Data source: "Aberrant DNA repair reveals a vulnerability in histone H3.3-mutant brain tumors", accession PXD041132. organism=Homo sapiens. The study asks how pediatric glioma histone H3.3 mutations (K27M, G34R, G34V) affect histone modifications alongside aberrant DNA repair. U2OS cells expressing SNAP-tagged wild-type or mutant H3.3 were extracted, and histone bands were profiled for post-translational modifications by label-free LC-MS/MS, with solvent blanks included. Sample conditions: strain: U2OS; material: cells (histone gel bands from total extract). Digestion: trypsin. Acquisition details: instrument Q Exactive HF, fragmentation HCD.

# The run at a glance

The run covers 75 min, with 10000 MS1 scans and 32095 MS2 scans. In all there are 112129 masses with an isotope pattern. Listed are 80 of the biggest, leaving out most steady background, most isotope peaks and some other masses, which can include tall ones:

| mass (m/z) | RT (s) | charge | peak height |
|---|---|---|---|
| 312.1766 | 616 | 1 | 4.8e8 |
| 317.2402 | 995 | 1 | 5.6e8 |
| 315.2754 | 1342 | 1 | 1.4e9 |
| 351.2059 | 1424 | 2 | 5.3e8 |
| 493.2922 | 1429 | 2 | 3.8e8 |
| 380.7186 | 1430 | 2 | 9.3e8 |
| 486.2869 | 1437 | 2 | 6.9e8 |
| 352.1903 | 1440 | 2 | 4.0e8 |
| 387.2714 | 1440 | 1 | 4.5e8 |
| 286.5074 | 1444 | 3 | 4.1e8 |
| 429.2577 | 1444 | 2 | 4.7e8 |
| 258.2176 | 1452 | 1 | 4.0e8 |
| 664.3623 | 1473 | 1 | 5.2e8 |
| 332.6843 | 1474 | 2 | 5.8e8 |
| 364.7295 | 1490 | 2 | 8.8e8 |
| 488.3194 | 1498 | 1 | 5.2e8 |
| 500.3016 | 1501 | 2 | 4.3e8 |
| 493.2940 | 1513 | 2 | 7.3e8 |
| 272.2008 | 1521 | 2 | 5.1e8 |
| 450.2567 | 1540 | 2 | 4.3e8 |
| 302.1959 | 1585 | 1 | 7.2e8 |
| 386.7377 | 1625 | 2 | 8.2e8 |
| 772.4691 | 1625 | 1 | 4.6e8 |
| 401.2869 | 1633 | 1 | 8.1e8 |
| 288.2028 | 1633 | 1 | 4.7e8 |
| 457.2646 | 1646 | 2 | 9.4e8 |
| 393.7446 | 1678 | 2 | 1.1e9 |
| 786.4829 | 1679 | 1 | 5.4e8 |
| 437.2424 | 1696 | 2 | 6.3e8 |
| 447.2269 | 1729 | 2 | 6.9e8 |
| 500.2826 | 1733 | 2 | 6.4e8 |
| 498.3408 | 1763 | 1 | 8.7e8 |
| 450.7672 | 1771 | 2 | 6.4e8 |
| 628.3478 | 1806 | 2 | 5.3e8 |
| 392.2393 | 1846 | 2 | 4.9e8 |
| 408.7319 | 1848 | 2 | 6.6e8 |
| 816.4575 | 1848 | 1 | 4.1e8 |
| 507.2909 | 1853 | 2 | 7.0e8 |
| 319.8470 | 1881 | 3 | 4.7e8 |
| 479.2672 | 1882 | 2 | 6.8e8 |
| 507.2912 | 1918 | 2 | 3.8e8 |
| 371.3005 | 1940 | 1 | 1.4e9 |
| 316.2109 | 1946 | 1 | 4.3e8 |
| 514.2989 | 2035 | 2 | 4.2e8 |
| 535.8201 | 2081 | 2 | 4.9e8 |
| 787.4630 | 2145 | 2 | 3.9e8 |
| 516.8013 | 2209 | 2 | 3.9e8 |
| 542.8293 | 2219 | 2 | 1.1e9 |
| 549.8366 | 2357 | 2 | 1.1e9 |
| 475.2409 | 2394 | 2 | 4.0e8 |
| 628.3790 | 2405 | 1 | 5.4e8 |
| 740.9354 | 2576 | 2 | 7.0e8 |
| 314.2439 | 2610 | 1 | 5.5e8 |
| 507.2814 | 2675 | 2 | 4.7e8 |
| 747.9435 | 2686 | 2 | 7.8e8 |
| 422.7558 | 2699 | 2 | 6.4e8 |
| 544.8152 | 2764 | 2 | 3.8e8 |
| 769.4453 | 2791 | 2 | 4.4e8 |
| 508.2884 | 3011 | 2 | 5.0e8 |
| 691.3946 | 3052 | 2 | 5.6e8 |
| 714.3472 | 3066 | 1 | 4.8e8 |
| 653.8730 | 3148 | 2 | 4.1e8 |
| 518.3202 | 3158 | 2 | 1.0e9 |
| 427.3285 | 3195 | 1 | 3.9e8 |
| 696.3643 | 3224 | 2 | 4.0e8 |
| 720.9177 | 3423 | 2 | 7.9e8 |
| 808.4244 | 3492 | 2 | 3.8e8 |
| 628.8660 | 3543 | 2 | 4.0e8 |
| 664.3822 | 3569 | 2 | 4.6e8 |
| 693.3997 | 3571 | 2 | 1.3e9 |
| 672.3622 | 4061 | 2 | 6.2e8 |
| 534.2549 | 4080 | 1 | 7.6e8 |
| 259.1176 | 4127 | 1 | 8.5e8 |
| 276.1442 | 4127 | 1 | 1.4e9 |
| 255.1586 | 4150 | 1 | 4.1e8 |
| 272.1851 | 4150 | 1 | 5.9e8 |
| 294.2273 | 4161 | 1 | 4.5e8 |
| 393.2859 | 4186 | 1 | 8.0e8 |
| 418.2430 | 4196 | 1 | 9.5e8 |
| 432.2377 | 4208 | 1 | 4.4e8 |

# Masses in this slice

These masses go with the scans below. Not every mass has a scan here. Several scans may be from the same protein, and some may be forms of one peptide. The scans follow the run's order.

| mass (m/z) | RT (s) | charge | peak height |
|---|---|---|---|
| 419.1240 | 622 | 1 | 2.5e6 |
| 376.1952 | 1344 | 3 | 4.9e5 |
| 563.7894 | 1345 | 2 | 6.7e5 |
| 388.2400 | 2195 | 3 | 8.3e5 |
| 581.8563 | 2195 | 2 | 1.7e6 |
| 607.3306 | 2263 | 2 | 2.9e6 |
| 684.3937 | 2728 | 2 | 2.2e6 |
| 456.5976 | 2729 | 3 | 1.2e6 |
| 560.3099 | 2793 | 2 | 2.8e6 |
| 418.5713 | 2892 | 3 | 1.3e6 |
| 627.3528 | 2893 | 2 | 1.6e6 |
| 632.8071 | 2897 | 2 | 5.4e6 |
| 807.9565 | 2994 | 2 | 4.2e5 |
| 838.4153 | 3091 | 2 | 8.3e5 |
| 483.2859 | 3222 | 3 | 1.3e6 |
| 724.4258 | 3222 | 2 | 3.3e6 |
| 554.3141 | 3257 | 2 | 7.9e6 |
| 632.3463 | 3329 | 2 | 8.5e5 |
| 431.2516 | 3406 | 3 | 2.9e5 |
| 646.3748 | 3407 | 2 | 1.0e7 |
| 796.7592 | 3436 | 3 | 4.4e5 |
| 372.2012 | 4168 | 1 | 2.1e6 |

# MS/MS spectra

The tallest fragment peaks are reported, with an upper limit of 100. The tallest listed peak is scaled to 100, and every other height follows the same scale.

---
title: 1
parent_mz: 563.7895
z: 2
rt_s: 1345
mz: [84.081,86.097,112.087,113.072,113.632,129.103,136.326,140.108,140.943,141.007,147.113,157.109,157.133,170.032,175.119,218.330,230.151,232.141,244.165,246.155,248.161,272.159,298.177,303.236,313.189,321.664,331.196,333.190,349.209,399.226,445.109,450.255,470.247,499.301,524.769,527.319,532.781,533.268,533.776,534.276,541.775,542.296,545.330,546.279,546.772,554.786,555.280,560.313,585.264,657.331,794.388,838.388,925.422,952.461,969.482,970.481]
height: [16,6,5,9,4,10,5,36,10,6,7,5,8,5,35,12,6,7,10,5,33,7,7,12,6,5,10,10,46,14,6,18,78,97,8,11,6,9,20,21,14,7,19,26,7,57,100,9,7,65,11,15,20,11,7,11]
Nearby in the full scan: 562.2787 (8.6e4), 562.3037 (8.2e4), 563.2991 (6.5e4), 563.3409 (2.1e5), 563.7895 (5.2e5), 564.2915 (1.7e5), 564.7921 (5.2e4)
Peptide candidates:
  K[+56.0262]SGGRDHTGR (confidence 85%)
Ion assignments: 112.09 [Imm-R-NH3], 157.11 [y1-H2O], 157.13 [a1], 175.12 [y1], 232.14 [y2], 244.17 [a2], 272.16 [b2], 333.19 [y3], 470.25 [y4], 542.30 [b5], 554.79 [p-H2O²⁺], 555.28 [p-NH3²⁺], 585.26 [y5], 657.33 [b6], 794.39 [b7], 838.39 [y8-NH3], 925.42 [y9-NH3], 952.46 [b9]

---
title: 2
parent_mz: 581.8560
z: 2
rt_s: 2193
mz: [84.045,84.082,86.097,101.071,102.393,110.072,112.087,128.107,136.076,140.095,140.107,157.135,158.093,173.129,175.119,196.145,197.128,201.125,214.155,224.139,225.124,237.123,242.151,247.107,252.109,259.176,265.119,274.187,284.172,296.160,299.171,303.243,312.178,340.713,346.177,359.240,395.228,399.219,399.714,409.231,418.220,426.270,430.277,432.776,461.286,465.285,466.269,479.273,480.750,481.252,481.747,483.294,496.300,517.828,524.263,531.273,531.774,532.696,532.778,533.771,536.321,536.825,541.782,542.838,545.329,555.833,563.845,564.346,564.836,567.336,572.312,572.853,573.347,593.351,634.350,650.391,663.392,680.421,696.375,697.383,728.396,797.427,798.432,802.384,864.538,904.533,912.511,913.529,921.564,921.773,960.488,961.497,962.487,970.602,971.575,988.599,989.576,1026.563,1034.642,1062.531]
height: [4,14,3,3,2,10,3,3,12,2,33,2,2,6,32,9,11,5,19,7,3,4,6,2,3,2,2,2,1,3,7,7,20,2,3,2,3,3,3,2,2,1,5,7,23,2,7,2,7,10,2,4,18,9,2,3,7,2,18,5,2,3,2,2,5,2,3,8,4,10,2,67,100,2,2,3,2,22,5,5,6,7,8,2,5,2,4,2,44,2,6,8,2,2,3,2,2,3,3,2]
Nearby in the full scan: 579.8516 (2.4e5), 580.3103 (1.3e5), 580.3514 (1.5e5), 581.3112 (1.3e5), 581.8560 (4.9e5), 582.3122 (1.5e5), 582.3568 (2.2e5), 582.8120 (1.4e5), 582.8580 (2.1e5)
Peptide candidates:
  QLGK[+56.0262]AHLK[+56.0262]R (confidence 50%)
  QLGK[+56.0262]ALHK[+56.0262]R (confidence 40%)
Ion assignments for the first candidate: 84.05 [Imm-Q-NH3], 86.10 [Imm-L/I], 101.07 [a1], 110.07 [Imm-H], 112.09 [Imm-R-NH3], 158.09 [y1-NH3], 175.12 [y1], 214.16 [a2], 224.14 [b2-H2O], 225.12 [b2-NH3], 242.15 [b2], 299.17 [b3], 340.71 [y5²⁺], 359.24 [y2], 426.27 [internal-LGK[+56.0262]A], 432.78 [y6²⁺], 461.29 [y7²⁺], 465.29 [b4-H2O], 466.27 [b4-NH3], 483.29 [b4], 517.83 [y8²⁺], 536.32 [b5-H2O], 572.85 [p-H2O²⁺], 573.35 [p-NH3²⁺], 663.39 [y5-NH3], 680.42 [y5], 864.54 [y6], 904.53 [y7-NH3], 921.56 [y7], 971.58 [b8-NH3], 988.60 [b8], 1034.64 [y8]

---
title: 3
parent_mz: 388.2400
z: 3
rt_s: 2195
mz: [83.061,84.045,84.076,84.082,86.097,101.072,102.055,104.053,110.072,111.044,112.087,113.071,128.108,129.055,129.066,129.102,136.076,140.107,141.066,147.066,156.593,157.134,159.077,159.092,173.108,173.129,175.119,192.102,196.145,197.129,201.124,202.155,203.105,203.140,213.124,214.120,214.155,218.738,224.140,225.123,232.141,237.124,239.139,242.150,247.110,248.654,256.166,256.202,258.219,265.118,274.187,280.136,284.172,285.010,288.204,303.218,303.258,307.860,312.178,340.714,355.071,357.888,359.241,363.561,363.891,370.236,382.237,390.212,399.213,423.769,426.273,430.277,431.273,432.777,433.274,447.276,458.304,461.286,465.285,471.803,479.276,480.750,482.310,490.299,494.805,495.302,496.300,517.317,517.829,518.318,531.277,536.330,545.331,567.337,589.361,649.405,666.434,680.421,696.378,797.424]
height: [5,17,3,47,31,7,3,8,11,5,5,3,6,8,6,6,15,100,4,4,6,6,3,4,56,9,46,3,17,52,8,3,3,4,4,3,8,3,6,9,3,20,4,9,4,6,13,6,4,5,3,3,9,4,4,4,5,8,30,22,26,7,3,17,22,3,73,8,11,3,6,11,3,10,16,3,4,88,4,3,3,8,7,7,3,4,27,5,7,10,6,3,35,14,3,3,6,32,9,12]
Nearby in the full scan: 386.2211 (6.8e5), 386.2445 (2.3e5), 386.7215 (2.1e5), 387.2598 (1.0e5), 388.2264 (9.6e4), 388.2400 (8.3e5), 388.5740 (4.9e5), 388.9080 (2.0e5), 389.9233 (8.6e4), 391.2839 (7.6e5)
Peptide candidates:
  QLGK[+56.0262]ALHK[+56.0262]R (confidence 60%)
  QLGK[+56.0262]AHLK[+56.0262]R (confidence 15%)
Ion assignments for the first candidate: 84.05 [Imm-Q-NH3], 86.10 [Imm-L/I], 101.07 [a1], 110.07 [Imm-H], 112.09 [Imm-R-NH3], 175.12 [y1], 214.16 [a2], 224.14 [b2-H2O], 225.12 [b2-NH3], 242.15 [b2], 248.65 [y3²⁺], 307.86 [y7³⁺], 340.71 [y5²⁺], 359.24 [y2], 382.24 [p-H2O³⁺], 426.27 [internal-LGK[+56.0262]A], 432.78 [y6²⁺], 461.29 [y7²⁺], 465.29 [b4-H2O], 479.28 [y3-NH3], 494.81 [b8²⁺], 496.30 [y3], 517.83 [y8²⁺], 649.41 [b6-H2O], 680.42 [y5]

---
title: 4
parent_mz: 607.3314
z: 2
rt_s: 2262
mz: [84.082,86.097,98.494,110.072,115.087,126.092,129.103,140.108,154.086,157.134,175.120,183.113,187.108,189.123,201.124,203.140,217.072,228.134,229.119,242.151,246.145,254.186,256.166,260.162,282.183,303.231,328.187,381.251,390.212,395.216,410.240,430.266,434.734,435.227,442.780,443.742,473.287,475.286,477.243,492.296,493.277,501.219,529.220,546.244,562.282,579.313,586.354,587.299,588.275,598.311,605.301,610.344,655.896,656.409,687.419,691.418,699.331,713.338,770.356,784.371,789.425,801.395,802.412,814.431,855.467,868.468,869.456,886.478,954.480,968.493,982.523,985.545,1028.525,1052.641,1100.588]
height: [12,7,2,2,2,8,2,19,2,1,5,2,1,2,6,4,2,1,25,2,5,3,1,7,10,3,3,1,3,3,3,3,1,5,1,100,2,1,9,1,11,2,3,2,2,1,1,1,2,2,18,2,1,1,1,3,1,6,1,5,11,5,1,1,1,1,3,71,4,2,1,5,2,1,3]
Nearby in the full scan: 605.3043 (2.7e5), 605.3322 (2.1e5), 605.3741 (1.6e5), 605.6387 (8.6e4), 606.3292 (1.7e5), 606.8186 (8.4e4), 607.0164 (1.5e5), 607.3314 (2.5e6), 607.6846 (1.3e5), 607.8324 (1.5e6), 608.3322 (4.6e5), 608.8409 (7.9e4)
Peptide candidates:
  LDVPK[+56.0262]QSSQR (confidence 90%)
Ion assignments: 86.10 [Imm-L/I], 175.12 [y1], 201.12 [a2], 229.12 [b2], 254.19 [internal-PK[+56.0262]-CO], 282.18 [internal-PK[+56.0262]], 328.19 [b3], 381.25 [internal-VPK[+56.0262]], 390.21 [y3], 395.22 [y6²⁺], 410.24 [internal-PK[+56.0262]Q], 434.73 [y7-H2O²⁺], 435.23 [y7-NH3²⁺], 443.74 [y7²⁺], 477.24 [y4], 493.28 [y8²⁺], 588.28 [y5-NH3], 605.30 [y5], 789.43 [y6], 868.47 [y7-H2O], 869.46 [y7-NH3], 886.48 [y7], 985.55 [y8]

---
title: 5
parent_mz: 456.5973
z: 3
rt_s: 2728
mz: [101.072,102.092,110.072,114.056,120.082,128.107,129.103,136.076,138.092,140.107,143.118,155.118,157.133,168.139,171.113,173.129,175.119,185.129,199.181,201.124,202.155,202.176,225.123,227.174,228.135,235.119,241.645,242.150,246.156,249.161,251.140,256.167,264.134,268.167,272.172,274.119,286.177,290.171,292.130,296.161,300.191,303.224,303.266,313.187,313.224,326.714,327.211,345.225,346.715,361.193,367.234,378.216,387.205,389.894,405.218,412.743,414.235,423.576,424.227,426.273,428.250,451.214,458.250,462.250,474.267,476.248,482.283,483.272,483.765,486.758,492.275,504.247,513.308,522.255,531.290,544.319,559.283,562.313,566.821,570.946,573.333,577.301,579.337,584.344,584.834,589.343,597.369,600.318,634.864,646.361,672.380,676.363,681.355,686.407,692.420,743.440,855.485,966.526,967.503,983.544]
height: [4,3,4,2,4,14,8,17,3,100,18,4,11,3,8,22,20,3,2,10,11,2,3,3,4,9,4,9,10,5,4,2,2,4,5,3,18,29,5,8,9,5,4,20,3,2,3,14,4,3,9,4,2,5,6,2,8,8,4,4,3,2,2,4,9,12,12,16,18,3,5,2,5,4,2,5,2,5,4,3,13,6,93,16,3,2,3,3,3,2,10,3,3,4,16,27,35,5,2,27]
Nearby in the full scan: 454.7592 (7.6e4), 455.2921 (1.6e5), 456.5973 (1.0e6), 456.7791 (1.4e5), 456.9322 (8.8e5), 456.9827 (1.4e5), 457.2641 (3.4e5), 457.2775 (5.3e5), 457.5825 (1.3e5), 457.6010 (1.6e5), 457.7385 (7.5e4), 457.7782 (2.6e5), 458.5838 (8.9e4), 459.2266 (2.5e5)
Peptide candidates:
  VTK[+56.0262]QYLPHVAR (confidence 90%)
Ion assignments: 101.07 [Imm-Q], 110.07 [Imm-H], 136.08 [Imm-Y], 143.12 [internal-VA-CO], 171.11 [internal-VA], 173.13 [a2], 175.12 [y1], 201.12 [b2], 235.12 [internal-PH], 241.65 [y4²⁺], 246.16 [y2], 264.13 [internal-QY-CO], 268.17 [internal-TK[+56.0262]-H2O], 286.18 [internal-TK[+56.0262]], 290.17 [y5²⁺], 292.13 [internal-QY], 313.19 [internal-K[+56.0262]Q], 345.23 [y3], 346.72 [y6²⁺], 367.23 [b3-H2O], 389.89 [y9³⁺], 414.24 [internal-TK[+56.0262]Q], 423.58 [y10³⁺], 428.25 [y7²⁺], 476.25 [internal-K[+56.0262]QY], 482.28 [y4], 483.77 [y8-NH3²⁺], 492.28 [y8²⁺], 513.31 [b4], 562.31 [y5-NH3], 577.30 [internal-TK[+56.0262]QY], 579.34 [y5], 634.86 [y10²⁺], 676.36 [b5], 692.42 [y6], 855.49 [y7], 966.53 [y8-NH3], 983.54 [y8]

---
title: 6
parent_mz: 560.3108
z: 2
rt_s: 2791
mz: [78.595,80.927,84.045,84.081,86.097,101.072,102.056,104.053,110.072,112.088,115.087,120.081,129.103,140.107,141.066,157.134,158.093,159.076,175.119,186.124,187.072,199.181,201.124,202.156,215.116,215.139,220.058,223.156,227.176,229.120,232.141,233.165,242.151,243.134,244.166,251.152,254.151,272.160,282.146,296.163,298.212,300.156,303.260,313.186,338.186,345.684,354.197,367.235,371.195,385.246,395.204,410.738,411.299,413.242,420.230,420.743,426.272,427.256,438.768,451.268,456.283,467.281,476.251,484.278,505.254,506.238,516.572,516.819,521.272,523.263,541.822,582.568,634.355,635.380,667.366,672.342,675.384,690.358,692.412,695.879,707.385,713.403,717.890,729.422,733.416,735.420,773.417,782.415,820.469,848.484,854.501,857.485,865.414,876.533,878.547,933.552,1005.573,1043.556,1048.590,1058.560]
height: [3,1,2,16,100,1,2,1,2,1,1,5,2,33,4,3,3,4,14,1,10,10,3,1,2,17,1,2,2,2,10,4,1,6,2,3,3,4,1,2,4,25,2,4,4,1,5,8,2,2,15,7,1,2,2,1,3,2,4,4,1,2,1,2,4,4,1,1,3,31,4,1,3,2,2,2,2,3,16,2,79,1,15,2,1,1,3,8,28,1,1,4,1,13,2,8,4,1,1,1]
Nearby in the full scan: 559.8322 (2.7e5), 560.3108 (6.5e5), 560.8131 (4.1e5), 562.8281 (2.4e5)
Peptide candidates:
  ADLIK[+56.0262]QYGR (confidence 90%)
Ion assignments: 84.05 [Imm-Q-NH3], 86.10 [Imm-L/I], 101.07 [Imm-Q], 112.09 [Imm-R-NH3], 158.09 [y1-NH3], 159.08 [a2], 175.12 [y1], 187.07 [b2], 199.18 [internal-LI-CO], 201.12 [internal-DL-CO], 215.12 [y2-NH3], 227.18 [internal-LI], 229.12 [internal-DL], 232.14 [y2], 272.16 [a3], 282.15 [b3-H2O], 298.21 [internal-IK[+56.0262]], 300.16 [b3], 313.19 [internal-K[+56.0262]Q], 345.68 [y5-NH3²⁺], 354.20 [y5²⁺], 385.25 [a4], 395.20 [y3], 410.74 [y6²⁺], 411.30 [internal-LIK[+56.0262]], 413.24 [b4], 426.27 [internal-IK[+56.0262]Q], 467.28 [y7²⁺], 476.25 [internal-K[+56.0262]QY], 505.25 [y4-H2O], 506.24 [y4-NH3], 523.26 [y4], 690.36 [y5-NH3], 707.39 [y5], 820.47 [y6], 933.55 [y7], 1048.59 [y8]

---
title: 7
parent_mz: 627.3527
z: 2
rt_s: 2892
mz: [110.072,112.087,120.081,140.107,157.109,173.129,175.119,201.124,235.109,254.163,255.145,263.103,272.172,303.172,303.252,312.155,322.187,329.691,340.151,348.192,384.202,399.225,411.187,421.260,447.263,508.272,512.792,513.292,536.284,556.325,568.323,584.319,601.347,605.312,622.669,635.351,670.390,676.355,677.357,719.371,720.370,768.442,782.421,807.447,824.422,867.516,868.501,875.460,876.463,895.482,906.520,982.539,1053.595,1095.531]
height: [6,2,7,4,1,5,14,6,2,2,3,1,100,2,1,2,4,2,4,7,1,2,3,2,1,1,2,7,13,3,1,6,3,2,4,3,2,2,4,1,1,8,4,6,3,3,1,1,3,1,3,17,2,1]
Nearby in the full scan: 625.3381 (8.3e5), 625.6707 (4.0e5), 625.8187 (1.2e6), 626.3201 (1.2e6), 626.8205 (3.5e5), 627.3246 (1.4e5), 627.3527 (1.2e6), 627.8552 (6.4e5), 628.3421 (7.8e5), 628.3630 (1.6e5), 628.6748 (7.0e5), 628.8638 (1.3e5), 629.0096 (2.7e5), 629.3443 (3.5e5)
Peptide candidates:
  SLFVHK[+56.0262]VDPR (confidence 90%)
Ion assignments: 110.07 [Imm-H], 112.09 [Imm-R-NH3], 120.08 [Imm-F], 157.11 [y1-H2O], 173.13 [a2], 175.12 [y1], 201.12 [b2], 254.16 [y2-H2O], 255.15 [y2-NH3], 272.17 [y2], 312.16 [internal-VDP], 322.19 [internal-HK[+56.0262]], 348.19 [b3], 384.20 [internal-FVH], 399.23 [internal-K[+56.0262]VD], 421.26 [internal-VHK[+56.0262]], 447.26 [b4], 536.28 [internal-HK[+56.0262]VD], 556.33 [a5], 568.32 [internal-FVHK[+56.0262]], 584.32 [b5], 670.39 [y5], 768.44 [b6], 807.45 [y6], 867.52 [b7], 906.52 [y7], 982.54 [b8], 1053.60 [y8]

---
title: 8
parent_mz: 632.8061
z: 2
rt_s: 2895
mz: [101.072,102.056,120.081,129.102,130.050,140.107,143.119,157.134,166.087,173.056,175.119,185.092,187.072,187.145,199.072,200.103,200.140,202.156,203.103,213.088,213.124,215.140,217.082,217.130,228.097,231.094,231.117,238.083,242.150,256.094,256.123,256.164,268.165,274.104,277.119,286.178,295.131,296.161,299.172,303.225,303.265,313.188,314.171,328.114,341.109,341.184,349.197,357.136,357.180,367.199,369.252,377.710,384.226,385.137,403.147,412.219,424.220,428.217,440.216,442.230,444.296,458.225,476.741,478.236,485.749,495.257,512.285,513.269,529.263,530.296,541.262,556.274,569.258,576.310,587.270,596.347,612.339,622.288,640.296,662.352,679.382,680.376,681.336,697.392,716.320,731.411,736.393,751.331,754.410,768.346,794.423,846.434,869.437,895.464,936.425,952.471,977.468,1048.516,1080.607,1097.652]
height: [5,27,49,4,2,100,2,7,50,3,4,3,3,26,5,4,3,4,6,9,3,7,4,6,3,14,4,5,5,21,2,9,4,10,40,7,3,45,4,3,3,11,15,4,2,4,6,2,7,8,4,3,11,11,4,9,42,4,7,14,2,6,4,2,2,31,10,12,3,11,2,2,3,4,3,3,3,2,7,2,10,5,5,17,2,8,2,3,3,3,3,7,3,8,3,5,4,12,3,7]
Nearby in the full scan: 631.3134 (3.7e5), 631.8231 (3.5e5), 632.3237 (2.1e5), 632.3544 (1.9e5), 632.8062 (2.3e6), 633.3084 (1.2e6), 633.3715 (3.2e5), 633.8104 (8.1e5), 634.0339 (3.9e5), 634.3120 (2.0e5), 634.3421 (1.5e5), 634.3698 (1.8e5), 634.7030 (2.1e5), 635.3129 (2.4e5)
Peptide candidates:
  EK[+56.0262]QAK[+56.0262]GDTEF (confidence 90%)
Ion assignments: 101.07 [Imm-Q], 102.06 [a1], 120.08 [Imm-F], 166.09 [y1], 173.06 [internal-GD], 199.07 [internal-DT-H2O], 200.10 [internal-QA], 217.08 [internal-DT], 242.15 [internal-K[+56.0262]G], 256.09 [internal-GDT-H2O], 256.16 [internal-AK[+56.0262]], 274.10 [internal-GDT], 277.12 [y2-H2O], 286.18 [a2], 295.13 [y2], 296.16 [b2-H2O], 313.19 [internal-K[+56.0262]Q], 314.17 [b2], 349.20 [b5²⁺], 357.18 [internal-K[+56.0262]GD], 377.71 [b6²⁺], 384.23 [internal-K[+56.0262]QA], 403.15 [internal-GDTE], 424.22 [b3-H2O], 428.22 [internal-AK[+56.0262]GD], 442.23 [b3], 458.23 [internal-K[+56.0262]GDT], 476.74 [b8-H2O²⁺], 485.75 [b8²⁺], 495.26 [b4-H2O], 513.27 [b4], 541.26 [b9-H2O²⁺], 679.38 [b5-H2O], 697.39 [b5], 736.39 [b6-H2O], 754.41 [b6], 869.44 [b7], 952.47 [b8-H2O]

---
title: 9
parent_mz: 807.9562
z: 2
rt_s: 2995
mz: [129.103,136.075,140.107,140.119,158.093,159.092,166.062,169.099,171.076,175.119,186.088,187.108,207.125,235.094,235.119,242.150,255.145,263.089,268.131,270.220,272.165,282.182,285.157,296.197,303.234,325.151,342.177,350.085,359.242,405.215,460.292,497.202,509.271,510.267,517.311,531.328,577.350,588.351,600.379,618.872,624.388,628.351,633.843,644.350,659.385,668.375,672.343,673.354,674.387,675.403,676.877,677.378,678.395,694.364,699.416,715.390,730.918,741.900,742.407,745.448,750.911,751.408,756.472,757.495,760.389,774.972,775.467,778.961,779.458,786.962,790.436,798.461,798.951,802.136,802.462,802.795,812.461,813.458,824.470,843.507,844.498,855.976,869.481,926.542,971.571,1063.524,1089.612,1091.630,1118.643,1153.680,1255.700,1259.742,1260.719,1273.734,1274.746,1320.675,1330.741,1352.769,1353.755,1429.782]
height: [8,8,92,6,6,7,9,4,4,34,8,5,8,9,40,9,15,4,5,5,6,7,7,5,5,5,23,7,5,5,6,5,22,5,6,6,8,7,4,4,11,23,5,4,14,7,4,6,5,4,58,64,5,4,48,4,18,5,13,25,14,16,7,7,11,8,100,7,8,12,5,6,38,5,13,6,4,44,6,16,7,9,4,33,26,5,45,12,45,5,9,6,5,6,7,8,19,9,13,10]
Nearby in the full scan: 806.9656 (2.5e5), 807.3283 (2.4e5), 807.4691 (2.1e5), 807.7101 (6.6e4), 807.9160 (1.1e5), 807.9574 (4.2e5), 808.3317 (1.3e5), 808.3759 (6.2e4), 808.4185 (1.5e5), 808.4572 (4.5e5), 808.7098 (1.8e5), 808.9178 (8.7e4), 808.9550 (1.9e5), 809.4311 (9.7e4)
Peptide candidates:
  QGVGK[+56.0262]YINPAATK[+56.0262]R (confidence 90%)
Ion assignments: 136.08 [Imm-Y], 158.09 [a2], 175.12 [y1], 186.09 [b2], 268.13 [b3-NH3], 285.16 [b3], 325.15 [b4-NH3], 342.18 [b4], 359.24 [y2], 405.22 [internal-GK[+56.0262]Y], 460.29 [y3], 509.27 [b5-NH3], 531.33 [y4], 672.34 [b6-NH3], 699.42 [y6], 798.95 [p-H2O²⁺], 813.46 [y7], 926.54 [y8], 1089.61 [y9], 1255.70 [y10-H2O], 1273.73 [y10], 1274.75 [y10 iso1], 1330.74 [y11]

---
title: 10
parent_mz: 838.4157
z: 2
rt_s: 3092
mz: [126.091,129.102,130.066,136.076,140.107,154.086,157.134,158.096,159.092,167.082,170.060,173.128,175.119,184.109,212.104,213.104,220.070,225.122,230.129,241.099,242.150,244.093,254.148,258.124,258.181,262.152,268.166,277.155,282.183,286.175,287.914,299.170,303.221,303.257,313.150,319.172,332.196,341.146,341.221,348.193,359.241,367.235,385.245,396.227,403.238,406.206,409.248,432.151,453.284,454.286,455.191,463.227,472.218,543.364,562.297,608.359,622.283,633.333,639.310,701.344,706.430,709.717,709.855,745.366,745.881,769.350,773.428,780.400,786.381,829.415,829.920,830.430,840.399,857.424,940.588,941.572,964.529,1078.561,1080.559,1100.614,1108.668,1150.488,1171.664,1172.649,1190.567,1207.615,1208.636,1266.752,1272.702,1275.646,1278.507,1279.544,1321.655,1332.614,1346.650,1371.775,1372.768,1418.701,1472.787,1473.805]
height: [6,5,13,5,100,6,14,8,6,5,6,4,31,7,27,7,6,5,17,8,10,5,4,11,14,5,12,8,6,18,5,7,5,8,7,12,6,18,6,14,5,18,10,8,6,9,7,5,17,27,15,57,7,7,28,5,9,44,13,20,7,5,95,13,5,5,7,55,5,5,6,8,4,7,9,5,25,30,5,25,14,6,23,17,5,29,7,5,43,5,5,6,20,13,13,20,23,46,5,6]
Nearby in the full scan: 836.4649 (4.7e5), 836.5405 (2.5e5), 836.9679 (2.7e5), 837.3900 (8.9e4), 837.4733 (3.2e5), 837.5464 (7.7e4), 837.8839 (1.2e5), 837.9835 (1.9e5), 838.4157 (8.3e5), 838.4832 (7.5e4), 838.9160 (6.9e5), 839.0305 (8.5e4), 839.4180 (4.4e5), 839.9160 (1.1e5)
Peptide candidates:
  WAPNENK[+56.0262]FAVGSGSR (confidence 90%)
Ion assignments: 159.09 [Imm-W], 175.12 [y1], 230.13 [a2], 258.12 [b2], 262.15 [y2], 319.17 [y3], 341.15 [internal-PNE], 406.21 [y4], 455.19 [internal-PNEN], 463.23 [y5], 562.30 [y6], 633.33 [y7], 639.31 [internal-PNENK[+56.0262]], 701.34 [y13-NH3²⁺], 709.86 [y13²⁺], 745.37 [y14²⁺], 780.40 [y8], 786.38 [internal-PNENK[+56.0262]F], 829.42 [p-H2O²⁺], 829.92 [p-H2O²⁺ iso1], 964.53 [y9], 1078.56 [y10], 1190.57 [y11-NH3], 1207.62 [y11], 1321.66 [y12], 1418.70 [y13]

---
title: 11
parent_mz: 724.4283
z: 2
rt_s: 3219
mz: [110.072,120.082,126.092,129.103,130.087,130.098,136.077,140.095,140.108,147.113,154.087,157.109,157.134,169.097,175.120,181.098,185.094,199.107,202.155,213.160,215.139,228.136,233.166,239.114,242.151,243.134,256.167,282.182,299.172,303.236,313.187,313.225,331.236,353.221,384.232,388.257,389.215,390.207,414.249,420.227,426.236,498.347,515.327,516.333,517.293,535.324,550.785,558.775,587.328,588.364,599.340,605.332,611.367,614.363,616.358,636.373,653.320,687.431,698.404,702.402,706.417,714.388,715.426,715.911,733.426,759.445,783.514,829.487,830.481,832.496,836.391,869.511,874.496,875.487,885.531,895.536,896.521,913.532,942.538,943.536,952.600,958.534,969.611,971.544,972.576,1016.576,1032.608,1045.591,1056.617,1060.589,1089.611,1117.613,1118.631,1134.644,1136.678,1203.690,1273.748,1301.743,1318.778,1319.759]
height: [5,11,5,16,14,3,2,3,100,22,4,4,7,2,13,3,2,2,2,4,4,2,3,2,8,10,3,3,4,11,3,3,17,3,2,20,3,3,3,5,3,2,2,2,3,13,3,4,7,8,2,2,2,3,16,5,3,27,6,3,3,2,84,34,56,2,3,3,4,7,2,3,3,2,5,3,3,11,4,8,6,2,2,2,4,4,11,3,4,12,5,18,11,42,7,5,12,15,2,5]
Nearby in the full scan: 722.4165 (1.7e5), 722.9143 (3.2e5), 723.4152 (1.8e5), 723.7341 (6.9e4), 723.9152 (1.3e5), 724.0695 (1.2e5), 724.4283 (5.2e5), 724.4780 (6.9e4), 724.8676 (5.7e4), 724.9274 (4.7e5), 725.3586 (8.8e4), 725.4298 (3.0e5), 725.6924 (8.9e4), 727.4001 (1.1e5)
Peptide candidates:
  RFVNVVPTFGK[+56.0262]K (confidence 90%)
Ion assignments: 120.08 [Imm-F], 129.10 [y1-H2O], 130.09 [y1-NH3], 147.11 [y1], 181.10 [internal-PT-H2O], 199.11 [internal-PT], 242.15 [internal-GK[+56.0262]], 313.19 [internal-VNV], 313.23 [y2-H2O], 331.24 [y2], 388.26 [y3], 517.29 [b4], 535.32 [y4], 588.36 [a5], 599.34 [b5-NH3], 616.36 [b5], 636.37 [y5], 687.43 [a6], 698.40 [b6-NH3], 715.43 [b6], 715.91 [p-NH3²⁺], 733.43 [y6], 832.50 [y7], 885.53 [a8], 913.53 [b8], 1032.61 [a9], 1060.59 [b9], 1117.61 [b10], 1273.75 [y11-H2O], 1301.74 [b11]

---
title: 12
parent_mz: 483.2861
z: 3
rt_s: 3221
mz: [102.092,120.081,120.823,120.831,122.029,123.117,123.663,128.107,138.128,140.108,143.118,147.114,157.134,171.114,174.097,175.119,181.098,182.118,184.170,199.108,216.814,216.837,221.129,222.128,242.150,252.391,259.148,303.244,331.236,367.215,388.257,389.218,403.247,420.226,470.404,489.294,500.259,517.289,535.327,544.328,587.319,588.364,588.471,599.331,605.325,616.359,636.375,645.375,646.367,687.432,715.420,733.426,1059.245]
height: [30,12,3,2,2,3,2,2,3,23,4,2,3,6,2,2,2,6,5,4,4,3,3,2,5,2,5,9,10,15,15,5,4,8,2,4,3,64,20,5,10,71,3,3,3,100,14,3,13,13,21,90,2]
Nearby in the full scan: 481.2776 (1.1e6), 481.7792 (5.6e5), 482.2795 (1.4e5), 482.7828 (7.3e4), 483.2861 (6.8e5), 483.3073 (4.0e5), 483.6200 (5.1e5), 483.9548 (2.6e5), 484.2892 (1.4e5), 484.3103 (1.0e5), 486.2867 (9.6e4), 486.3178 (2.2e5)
Same neutral mass as scan 11, at another charge and at about the same time. The peaks in common include scan 11's b5, b6, y1, y2, y3, y4, y5 and y6.
Peptide candidates:
  RFVNVVPTFGK[+56.0262]K (confidence 85%)
  RFVNVVPTFGKK[+56.0262] (confidence 5%)
Ion assignments for the first candidate: 120.08 [Imm-F], 147.11 [y1], 171.11 [internal-PT-CO], 181.10 [internal-PT-H2O], 199.11 [internal-PT], 242.15 [internal-GK[+56.0262]], 259.15 [b4²⁺], 331.24 [y2], 367.22 [y6²⁺], 388.26 [y3], 389.22 [internal-FGK[+56.0262]], 403.25 [b3], 489.29 [a4], 500.26 [b4-NH3], 517.29 [b4], 535.33 [y4], 587.32 [internal-PTFGK[+56.0262]], 588.36 [a5], 599.33 [b5-NH3], 616.36 [b5], 636.38 [y5], 646.37 [y11²⁺], 687.43 [a6], 715.42 [b6], 733.43 [y6]

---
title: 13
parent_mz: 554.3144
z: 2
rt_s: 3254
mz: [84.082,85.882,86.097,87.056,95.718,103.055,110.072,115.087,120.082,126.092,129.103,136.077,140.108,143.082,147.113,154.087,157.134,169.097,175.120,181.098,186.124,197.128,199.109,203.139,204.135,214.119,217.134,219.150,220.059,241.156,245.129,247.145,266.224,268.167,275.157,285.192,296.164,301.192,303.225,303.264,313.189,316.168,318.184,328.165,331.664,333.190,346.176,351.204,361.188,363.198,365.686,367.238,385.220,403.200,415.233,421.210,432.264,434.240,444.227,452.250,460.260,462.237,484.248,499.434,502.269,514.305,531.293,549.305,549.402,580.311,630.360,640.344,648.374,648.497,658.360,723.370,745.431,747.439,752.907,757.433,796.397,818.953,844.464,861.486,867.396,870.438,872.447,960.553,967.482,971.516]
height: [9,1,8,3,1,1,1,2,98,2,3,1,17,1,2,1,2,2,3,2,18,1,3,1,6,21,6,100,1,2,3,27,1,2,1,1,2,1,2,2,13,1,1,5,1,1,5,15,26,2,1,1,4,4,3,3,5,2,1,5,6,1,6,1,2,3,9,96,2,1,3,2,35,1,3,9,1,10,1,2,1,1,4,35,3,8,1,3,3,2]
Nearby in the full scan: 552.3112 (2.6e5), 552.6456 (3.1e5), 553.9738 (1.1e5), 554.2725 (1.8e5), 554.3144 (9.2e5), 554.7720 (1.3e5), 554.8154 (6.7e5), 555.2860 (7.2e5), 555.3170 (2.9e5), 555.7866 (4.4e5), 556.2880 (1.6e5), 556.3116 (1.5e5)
Peptide candidates:
  FVNVVPTFGK (confidence 99%)
Ion assignments: 84.08 [Imm-K-NH3], 87.06 [Imm-N], 120.08 [Imm-F], 129.10 [y1-H2O], 147.11 [y1], 181.10 [internal-PT-H2O], 186.12 [y2-H2O], 197.13 [internal-VP], 199.11 [internal-PT], 204.14 [y2], 214.12 [internal-VN], 219.15 [a2], 247.15 [b2], 275.16 [y5²⁺], 313.19 [internal-VNV], 328.17 [internal-PTF-H2O], 333.19 [a3], 346.18 [internal-PTF], 351.20 [y3], 361.19 [b3], 403.20 [internal-PTFG], 432.26 [a4], 434.24 [y4-H2O], 452.25 [y4], 460.26 [b4], 531.29 [y5-H2O], 549.31 [y5], 630.36 [y6-H2O], 648.37 [y6], 747.44 [y7], 757.43 [b7], 844.46 [y8-NH3], 861.49 [y8], 960.55 [y9]

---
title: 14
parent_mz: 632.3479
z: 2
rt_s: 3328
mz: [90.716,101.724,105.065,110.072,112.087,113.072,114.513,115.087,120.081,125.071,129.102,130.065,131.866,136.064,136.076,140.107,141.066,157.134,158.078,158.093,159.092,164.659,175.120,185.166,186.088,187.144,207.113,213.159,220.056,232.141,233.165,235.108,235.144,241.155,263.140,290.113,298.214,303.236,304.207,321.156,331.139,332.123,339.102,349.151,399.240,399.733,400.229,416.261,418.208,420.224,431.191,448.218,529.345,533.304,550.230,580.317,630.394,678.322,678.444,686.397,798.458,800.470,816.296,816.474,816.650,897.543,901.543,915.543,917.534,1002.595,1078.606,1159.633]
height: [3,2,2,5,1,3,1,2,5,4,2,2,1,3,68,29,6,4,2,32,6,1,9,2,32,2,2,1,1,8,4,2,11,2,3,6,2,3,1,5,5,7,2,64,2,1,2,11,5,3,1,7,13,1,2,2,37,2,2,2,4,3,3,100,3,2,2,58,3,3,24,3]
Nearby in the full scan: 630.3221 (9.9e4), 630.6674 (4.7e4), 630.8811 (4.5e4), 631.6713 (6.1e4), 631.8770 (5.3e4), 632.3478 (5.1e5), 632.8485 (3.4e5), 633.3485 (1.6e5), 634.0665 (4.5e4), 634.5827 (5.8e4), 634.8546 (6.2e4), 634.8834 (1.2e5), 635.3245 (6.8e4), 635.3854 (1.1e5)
Peptide candidates:
  NAYVWTLK[+56.0262]GR (confidence 90%)
Ion assignments: 112.09 [Imm-R-NH3], 136.08 [Imm-Y], 158.09 [a2], 159.09 [Imm-W], 175.12 [y1], 186.09 [b2], 207.11 [internal-AY-CO], 232.14 [y2], 235.11 [internal-AY], 235.14 [internal-YV-CO], 263.14 [internal-YV], 298.21 [internal-LK[+56.0262]], 321.16 [a3], 331.14 [b3-H2O], 332.12 [b3-NH3], 349.15 [b3], 399.73 [y6-H2O²⁺], 400.23 [y6-NH3²⁺], 416.26 [y3], 420.22 [a4], 431.19 [b4-NH3], 448.22 [b4], 529.35 [y4], 630.39 [y5], 798.46 [y6-H2O], 816.47 [y6], 915.54 [y7], 1078.61 [y8]

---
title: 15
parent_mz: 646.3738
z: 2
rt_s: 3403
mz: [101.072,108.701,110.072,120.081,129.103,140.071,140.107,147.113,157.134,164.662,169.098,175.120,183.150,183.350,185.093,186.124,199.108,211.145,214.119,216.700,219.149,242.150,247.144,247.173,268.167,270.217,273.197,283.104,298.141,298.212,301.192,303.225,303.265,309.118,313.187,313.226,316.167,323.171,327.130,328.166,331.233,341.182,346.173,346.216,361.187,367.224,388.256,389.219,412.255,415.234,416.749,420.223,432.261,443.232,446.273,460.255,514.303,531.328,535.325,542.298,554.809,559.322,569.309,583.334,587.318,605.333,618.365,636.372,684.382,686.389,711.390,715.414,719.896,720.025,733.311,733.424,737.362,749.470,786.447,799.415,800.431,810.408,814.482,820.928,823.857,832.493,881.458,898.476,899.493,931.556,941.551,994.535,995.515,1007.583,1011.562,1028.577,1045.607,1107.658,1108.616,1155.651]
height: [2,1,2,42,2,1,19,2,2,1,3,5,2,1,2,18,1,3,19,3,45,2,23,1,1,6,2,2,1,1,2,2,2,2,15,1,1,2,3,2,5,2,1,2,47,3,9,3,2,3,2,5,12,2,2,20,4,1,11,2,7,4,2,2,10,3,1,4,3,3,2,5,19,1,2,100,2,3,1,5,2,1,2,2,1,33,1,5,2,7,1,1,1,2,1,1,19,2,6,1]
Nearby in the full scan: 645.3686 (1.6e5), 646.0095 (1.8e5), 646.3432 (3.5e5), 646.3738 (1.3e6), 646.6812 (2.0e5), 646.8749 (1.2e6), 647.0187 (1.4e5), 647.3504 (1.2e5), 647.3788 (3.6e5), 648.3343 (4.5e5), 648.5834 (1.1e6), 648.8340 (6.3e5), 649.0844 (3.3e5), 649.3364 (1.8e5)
Compared with scan 12, the neutral mass is about 156.10 Da lighter. Shared peaks include that scan's y1, y2, y3, y4, y5 and y6. Shifted by that mass: scan 12's b3 to 247.14 (b2 here), b4 to 361.19 (b3 here), b5 to 460.26 (b4 here), b6 to 559.32 (b5 here).
Peptide candidates:
  FVNVVPTFGK[+56.0262]K (confidence 90%)
Ion assignments: 120.08 [Imm-F], 129.10 [y1-H2O], 147.11 [y1], 186.12 [internal-VN-CO], 199.11 [internal-PT], 214.12 [internal-VN], 219.15 [a2], 242.15 [internal-GK[+56.0262]], 247.14 [b2], 313.19 [internal-VNV], 313.23 [y2-H2O], 328.17 [internal-PTF-H2O], 331.23 [y2], 346.17 [internal-PTF], 361.19 [b3], 388.26 [y3], 389.22 [internal-FGK[+56.0262]], 412.26 [internal-VNVV], 416.75 [y7²⁺], 432.26 [a4], 443.23 [b4-NH3], 460.26 [b4], 514.30 [y9-H2O²⁺], 531.33 [a5], 535.33 [y4], 542.30 [b5-NH3], 559.32 [b5], 587.32 [internal-PTFGK[+56.0262]], 618.37 [y5-H2O], 636.37 [y5], 715.41 [y6-H2O], 733.42 [y6], 814.48 [y7-H2O], 832.49 [y7], 931.56 [y8], 1028.58 [y9-NH3], 1045.61 [y9]

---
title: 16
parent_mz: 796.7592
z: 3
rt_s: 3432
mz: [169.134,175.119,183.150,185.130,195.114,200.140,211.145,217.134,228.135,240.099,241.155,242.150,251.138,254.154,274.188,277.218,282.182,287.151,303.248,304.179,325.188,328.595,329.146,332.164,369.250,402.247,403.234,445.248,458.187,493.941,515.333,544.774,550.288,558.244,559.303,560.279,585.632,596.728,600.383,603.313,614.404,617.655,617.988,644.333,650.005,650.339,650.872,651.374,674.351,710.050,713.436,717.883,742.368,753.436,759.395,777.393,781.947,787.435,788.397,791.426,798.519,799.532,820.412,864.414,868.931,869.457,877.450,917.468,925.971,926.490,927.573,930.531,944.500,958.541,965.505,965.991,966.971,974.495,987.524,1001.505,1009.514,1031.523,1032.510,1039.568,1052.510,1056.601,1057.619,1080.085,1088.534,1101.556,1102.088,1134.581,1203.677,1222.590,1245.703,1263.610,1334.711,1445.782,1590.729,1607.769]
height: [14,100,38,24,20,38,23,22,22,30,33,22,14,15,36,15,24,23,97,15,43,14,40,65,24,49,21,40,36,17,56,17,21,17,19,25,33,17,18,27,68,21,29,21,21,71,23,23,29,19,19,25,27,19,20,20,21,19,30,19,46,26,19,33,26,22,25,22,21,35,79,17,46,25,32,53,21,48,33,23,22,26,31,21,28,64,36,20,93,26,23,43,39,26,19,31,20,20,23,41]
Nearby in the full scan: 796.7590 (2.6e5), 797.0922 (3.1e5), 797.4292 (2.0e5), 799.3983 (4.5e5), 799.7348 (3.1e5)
Peptide candidates:
  FRPEETK[+56.0262]SGPFEEK[+56.0262]VIQVR (confidence 90%)
Ion assignments: 175.12 [y1], 274.19 [y2], 287.15 [b2-NH3], 304.18 [b2], 402.25 [y3], 515.33 [y4], 544.77 [b9²⁺], 614.40 [y5], 650.87 [y10²⁺], 651.37 [y10²⁺ iso1], 798.52 [y6], 926.49 [b7-H2O], 927.57 [y7], 944.50 [b7], 1031.52 [b8], 1039.57 [y8-NH3], 1056.60 [y8], 1088.53 [b9], 1203.68 [y9], 1590.73 [b13]

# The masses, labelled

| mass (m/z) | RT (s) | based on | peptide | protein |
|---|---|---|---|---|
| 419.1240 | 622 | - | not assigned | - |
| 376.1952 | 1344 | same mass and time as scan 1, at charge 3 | K[+56.0262]SGGRDHTGR | MRPL2 |
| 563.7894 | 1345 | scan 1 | K[+56.0262]SGGRDHTGR | MRPL2 |
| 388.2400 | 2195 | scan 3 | QLGK[+56.0262]ALHK[+56.0262]R (uncertain) | - |
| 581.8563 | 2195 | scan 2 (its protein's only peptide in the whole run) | QLGK[+56.0262]AHLK[+56.0262]R (uncertain) | RHPN1, if the peptide is right (rests on one peptide) |
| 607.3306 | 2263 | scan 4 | LDVPK[+56.0262]QSSQR | ARPC1B |
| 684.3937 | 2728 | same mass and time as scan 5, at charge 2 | VTK[+56.0262]QYLPHVAR | SURF4 |
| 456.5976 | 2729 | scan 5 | VTK[+56.0262]QYLPHVAR | SURF4 |
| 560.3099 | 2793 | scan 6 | ADLIK[+56.0262]QYGR | HSDL1 |
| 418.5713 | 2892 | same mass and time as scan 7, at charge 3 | SLFVHK[+56.0262]VDPR | NIPSNAP1 |
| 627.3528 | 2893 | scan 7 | SLFVHK[+56.0262]VDPR | NIPSNAP1 |
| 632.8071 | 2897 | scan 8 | EK[+56.0262]QAK[+56.0262]GDTEF | CACYBP |
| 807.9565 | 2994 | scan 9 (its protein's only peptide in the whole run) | QGVGK[+56.0262]YINPAATK[+56.0262]R | PPIL2 (rests on one peptide) |
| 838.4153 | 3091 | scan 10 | WAPNENK[+56.0262]FAVGSGSR | ARPC1B |
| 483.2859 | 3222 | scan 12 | RFVNVVPTFGK[+56.0262]K (site uncertain) | FAU |
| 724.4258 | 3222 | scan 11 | RFVNVVPTFGK[+56.0262]K | FAU |
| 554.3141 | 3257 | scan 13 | FVNVVPTFGK | FAU |
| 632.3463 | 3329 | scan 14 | NAYVWTLK[+56.0262]GR | ARPC1B |
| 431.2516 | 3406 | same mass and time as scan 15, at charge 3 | FVNVVPTFGK[+56.0262]K | FAU |
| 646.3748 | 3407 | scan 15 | FVNVVPTFGK[+56.0262]K | FAU |
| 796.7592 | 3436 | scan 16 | FRPEETK[+56.0262]SGPFEEK[+56.0262]VIQVR | MRPL2 |
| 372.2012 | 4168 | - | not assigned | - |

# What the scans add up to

- Scans 1 and 16: 2 peptides of Large ribosomal subunit protein uL2m (MRPL2, Q5T653). These scans cover residues 81-90 and 112-130 of its 305 residues.
- Scans 4, 10 and 14: 3 peptides of Actin-related protein 2/3 complex subunit 1B (ARPC1B, O15143). These scans cover residues 75-84, 104-118 and 285-294 of its 372 residues.
- Scans 11, 12, 13 and 15: 3 peptides of Ubiquitin-like FUBI-ribosomal protein eS30 fusion protein (FAU, P62861). These scans cover residues 115-126 of its 133 residues.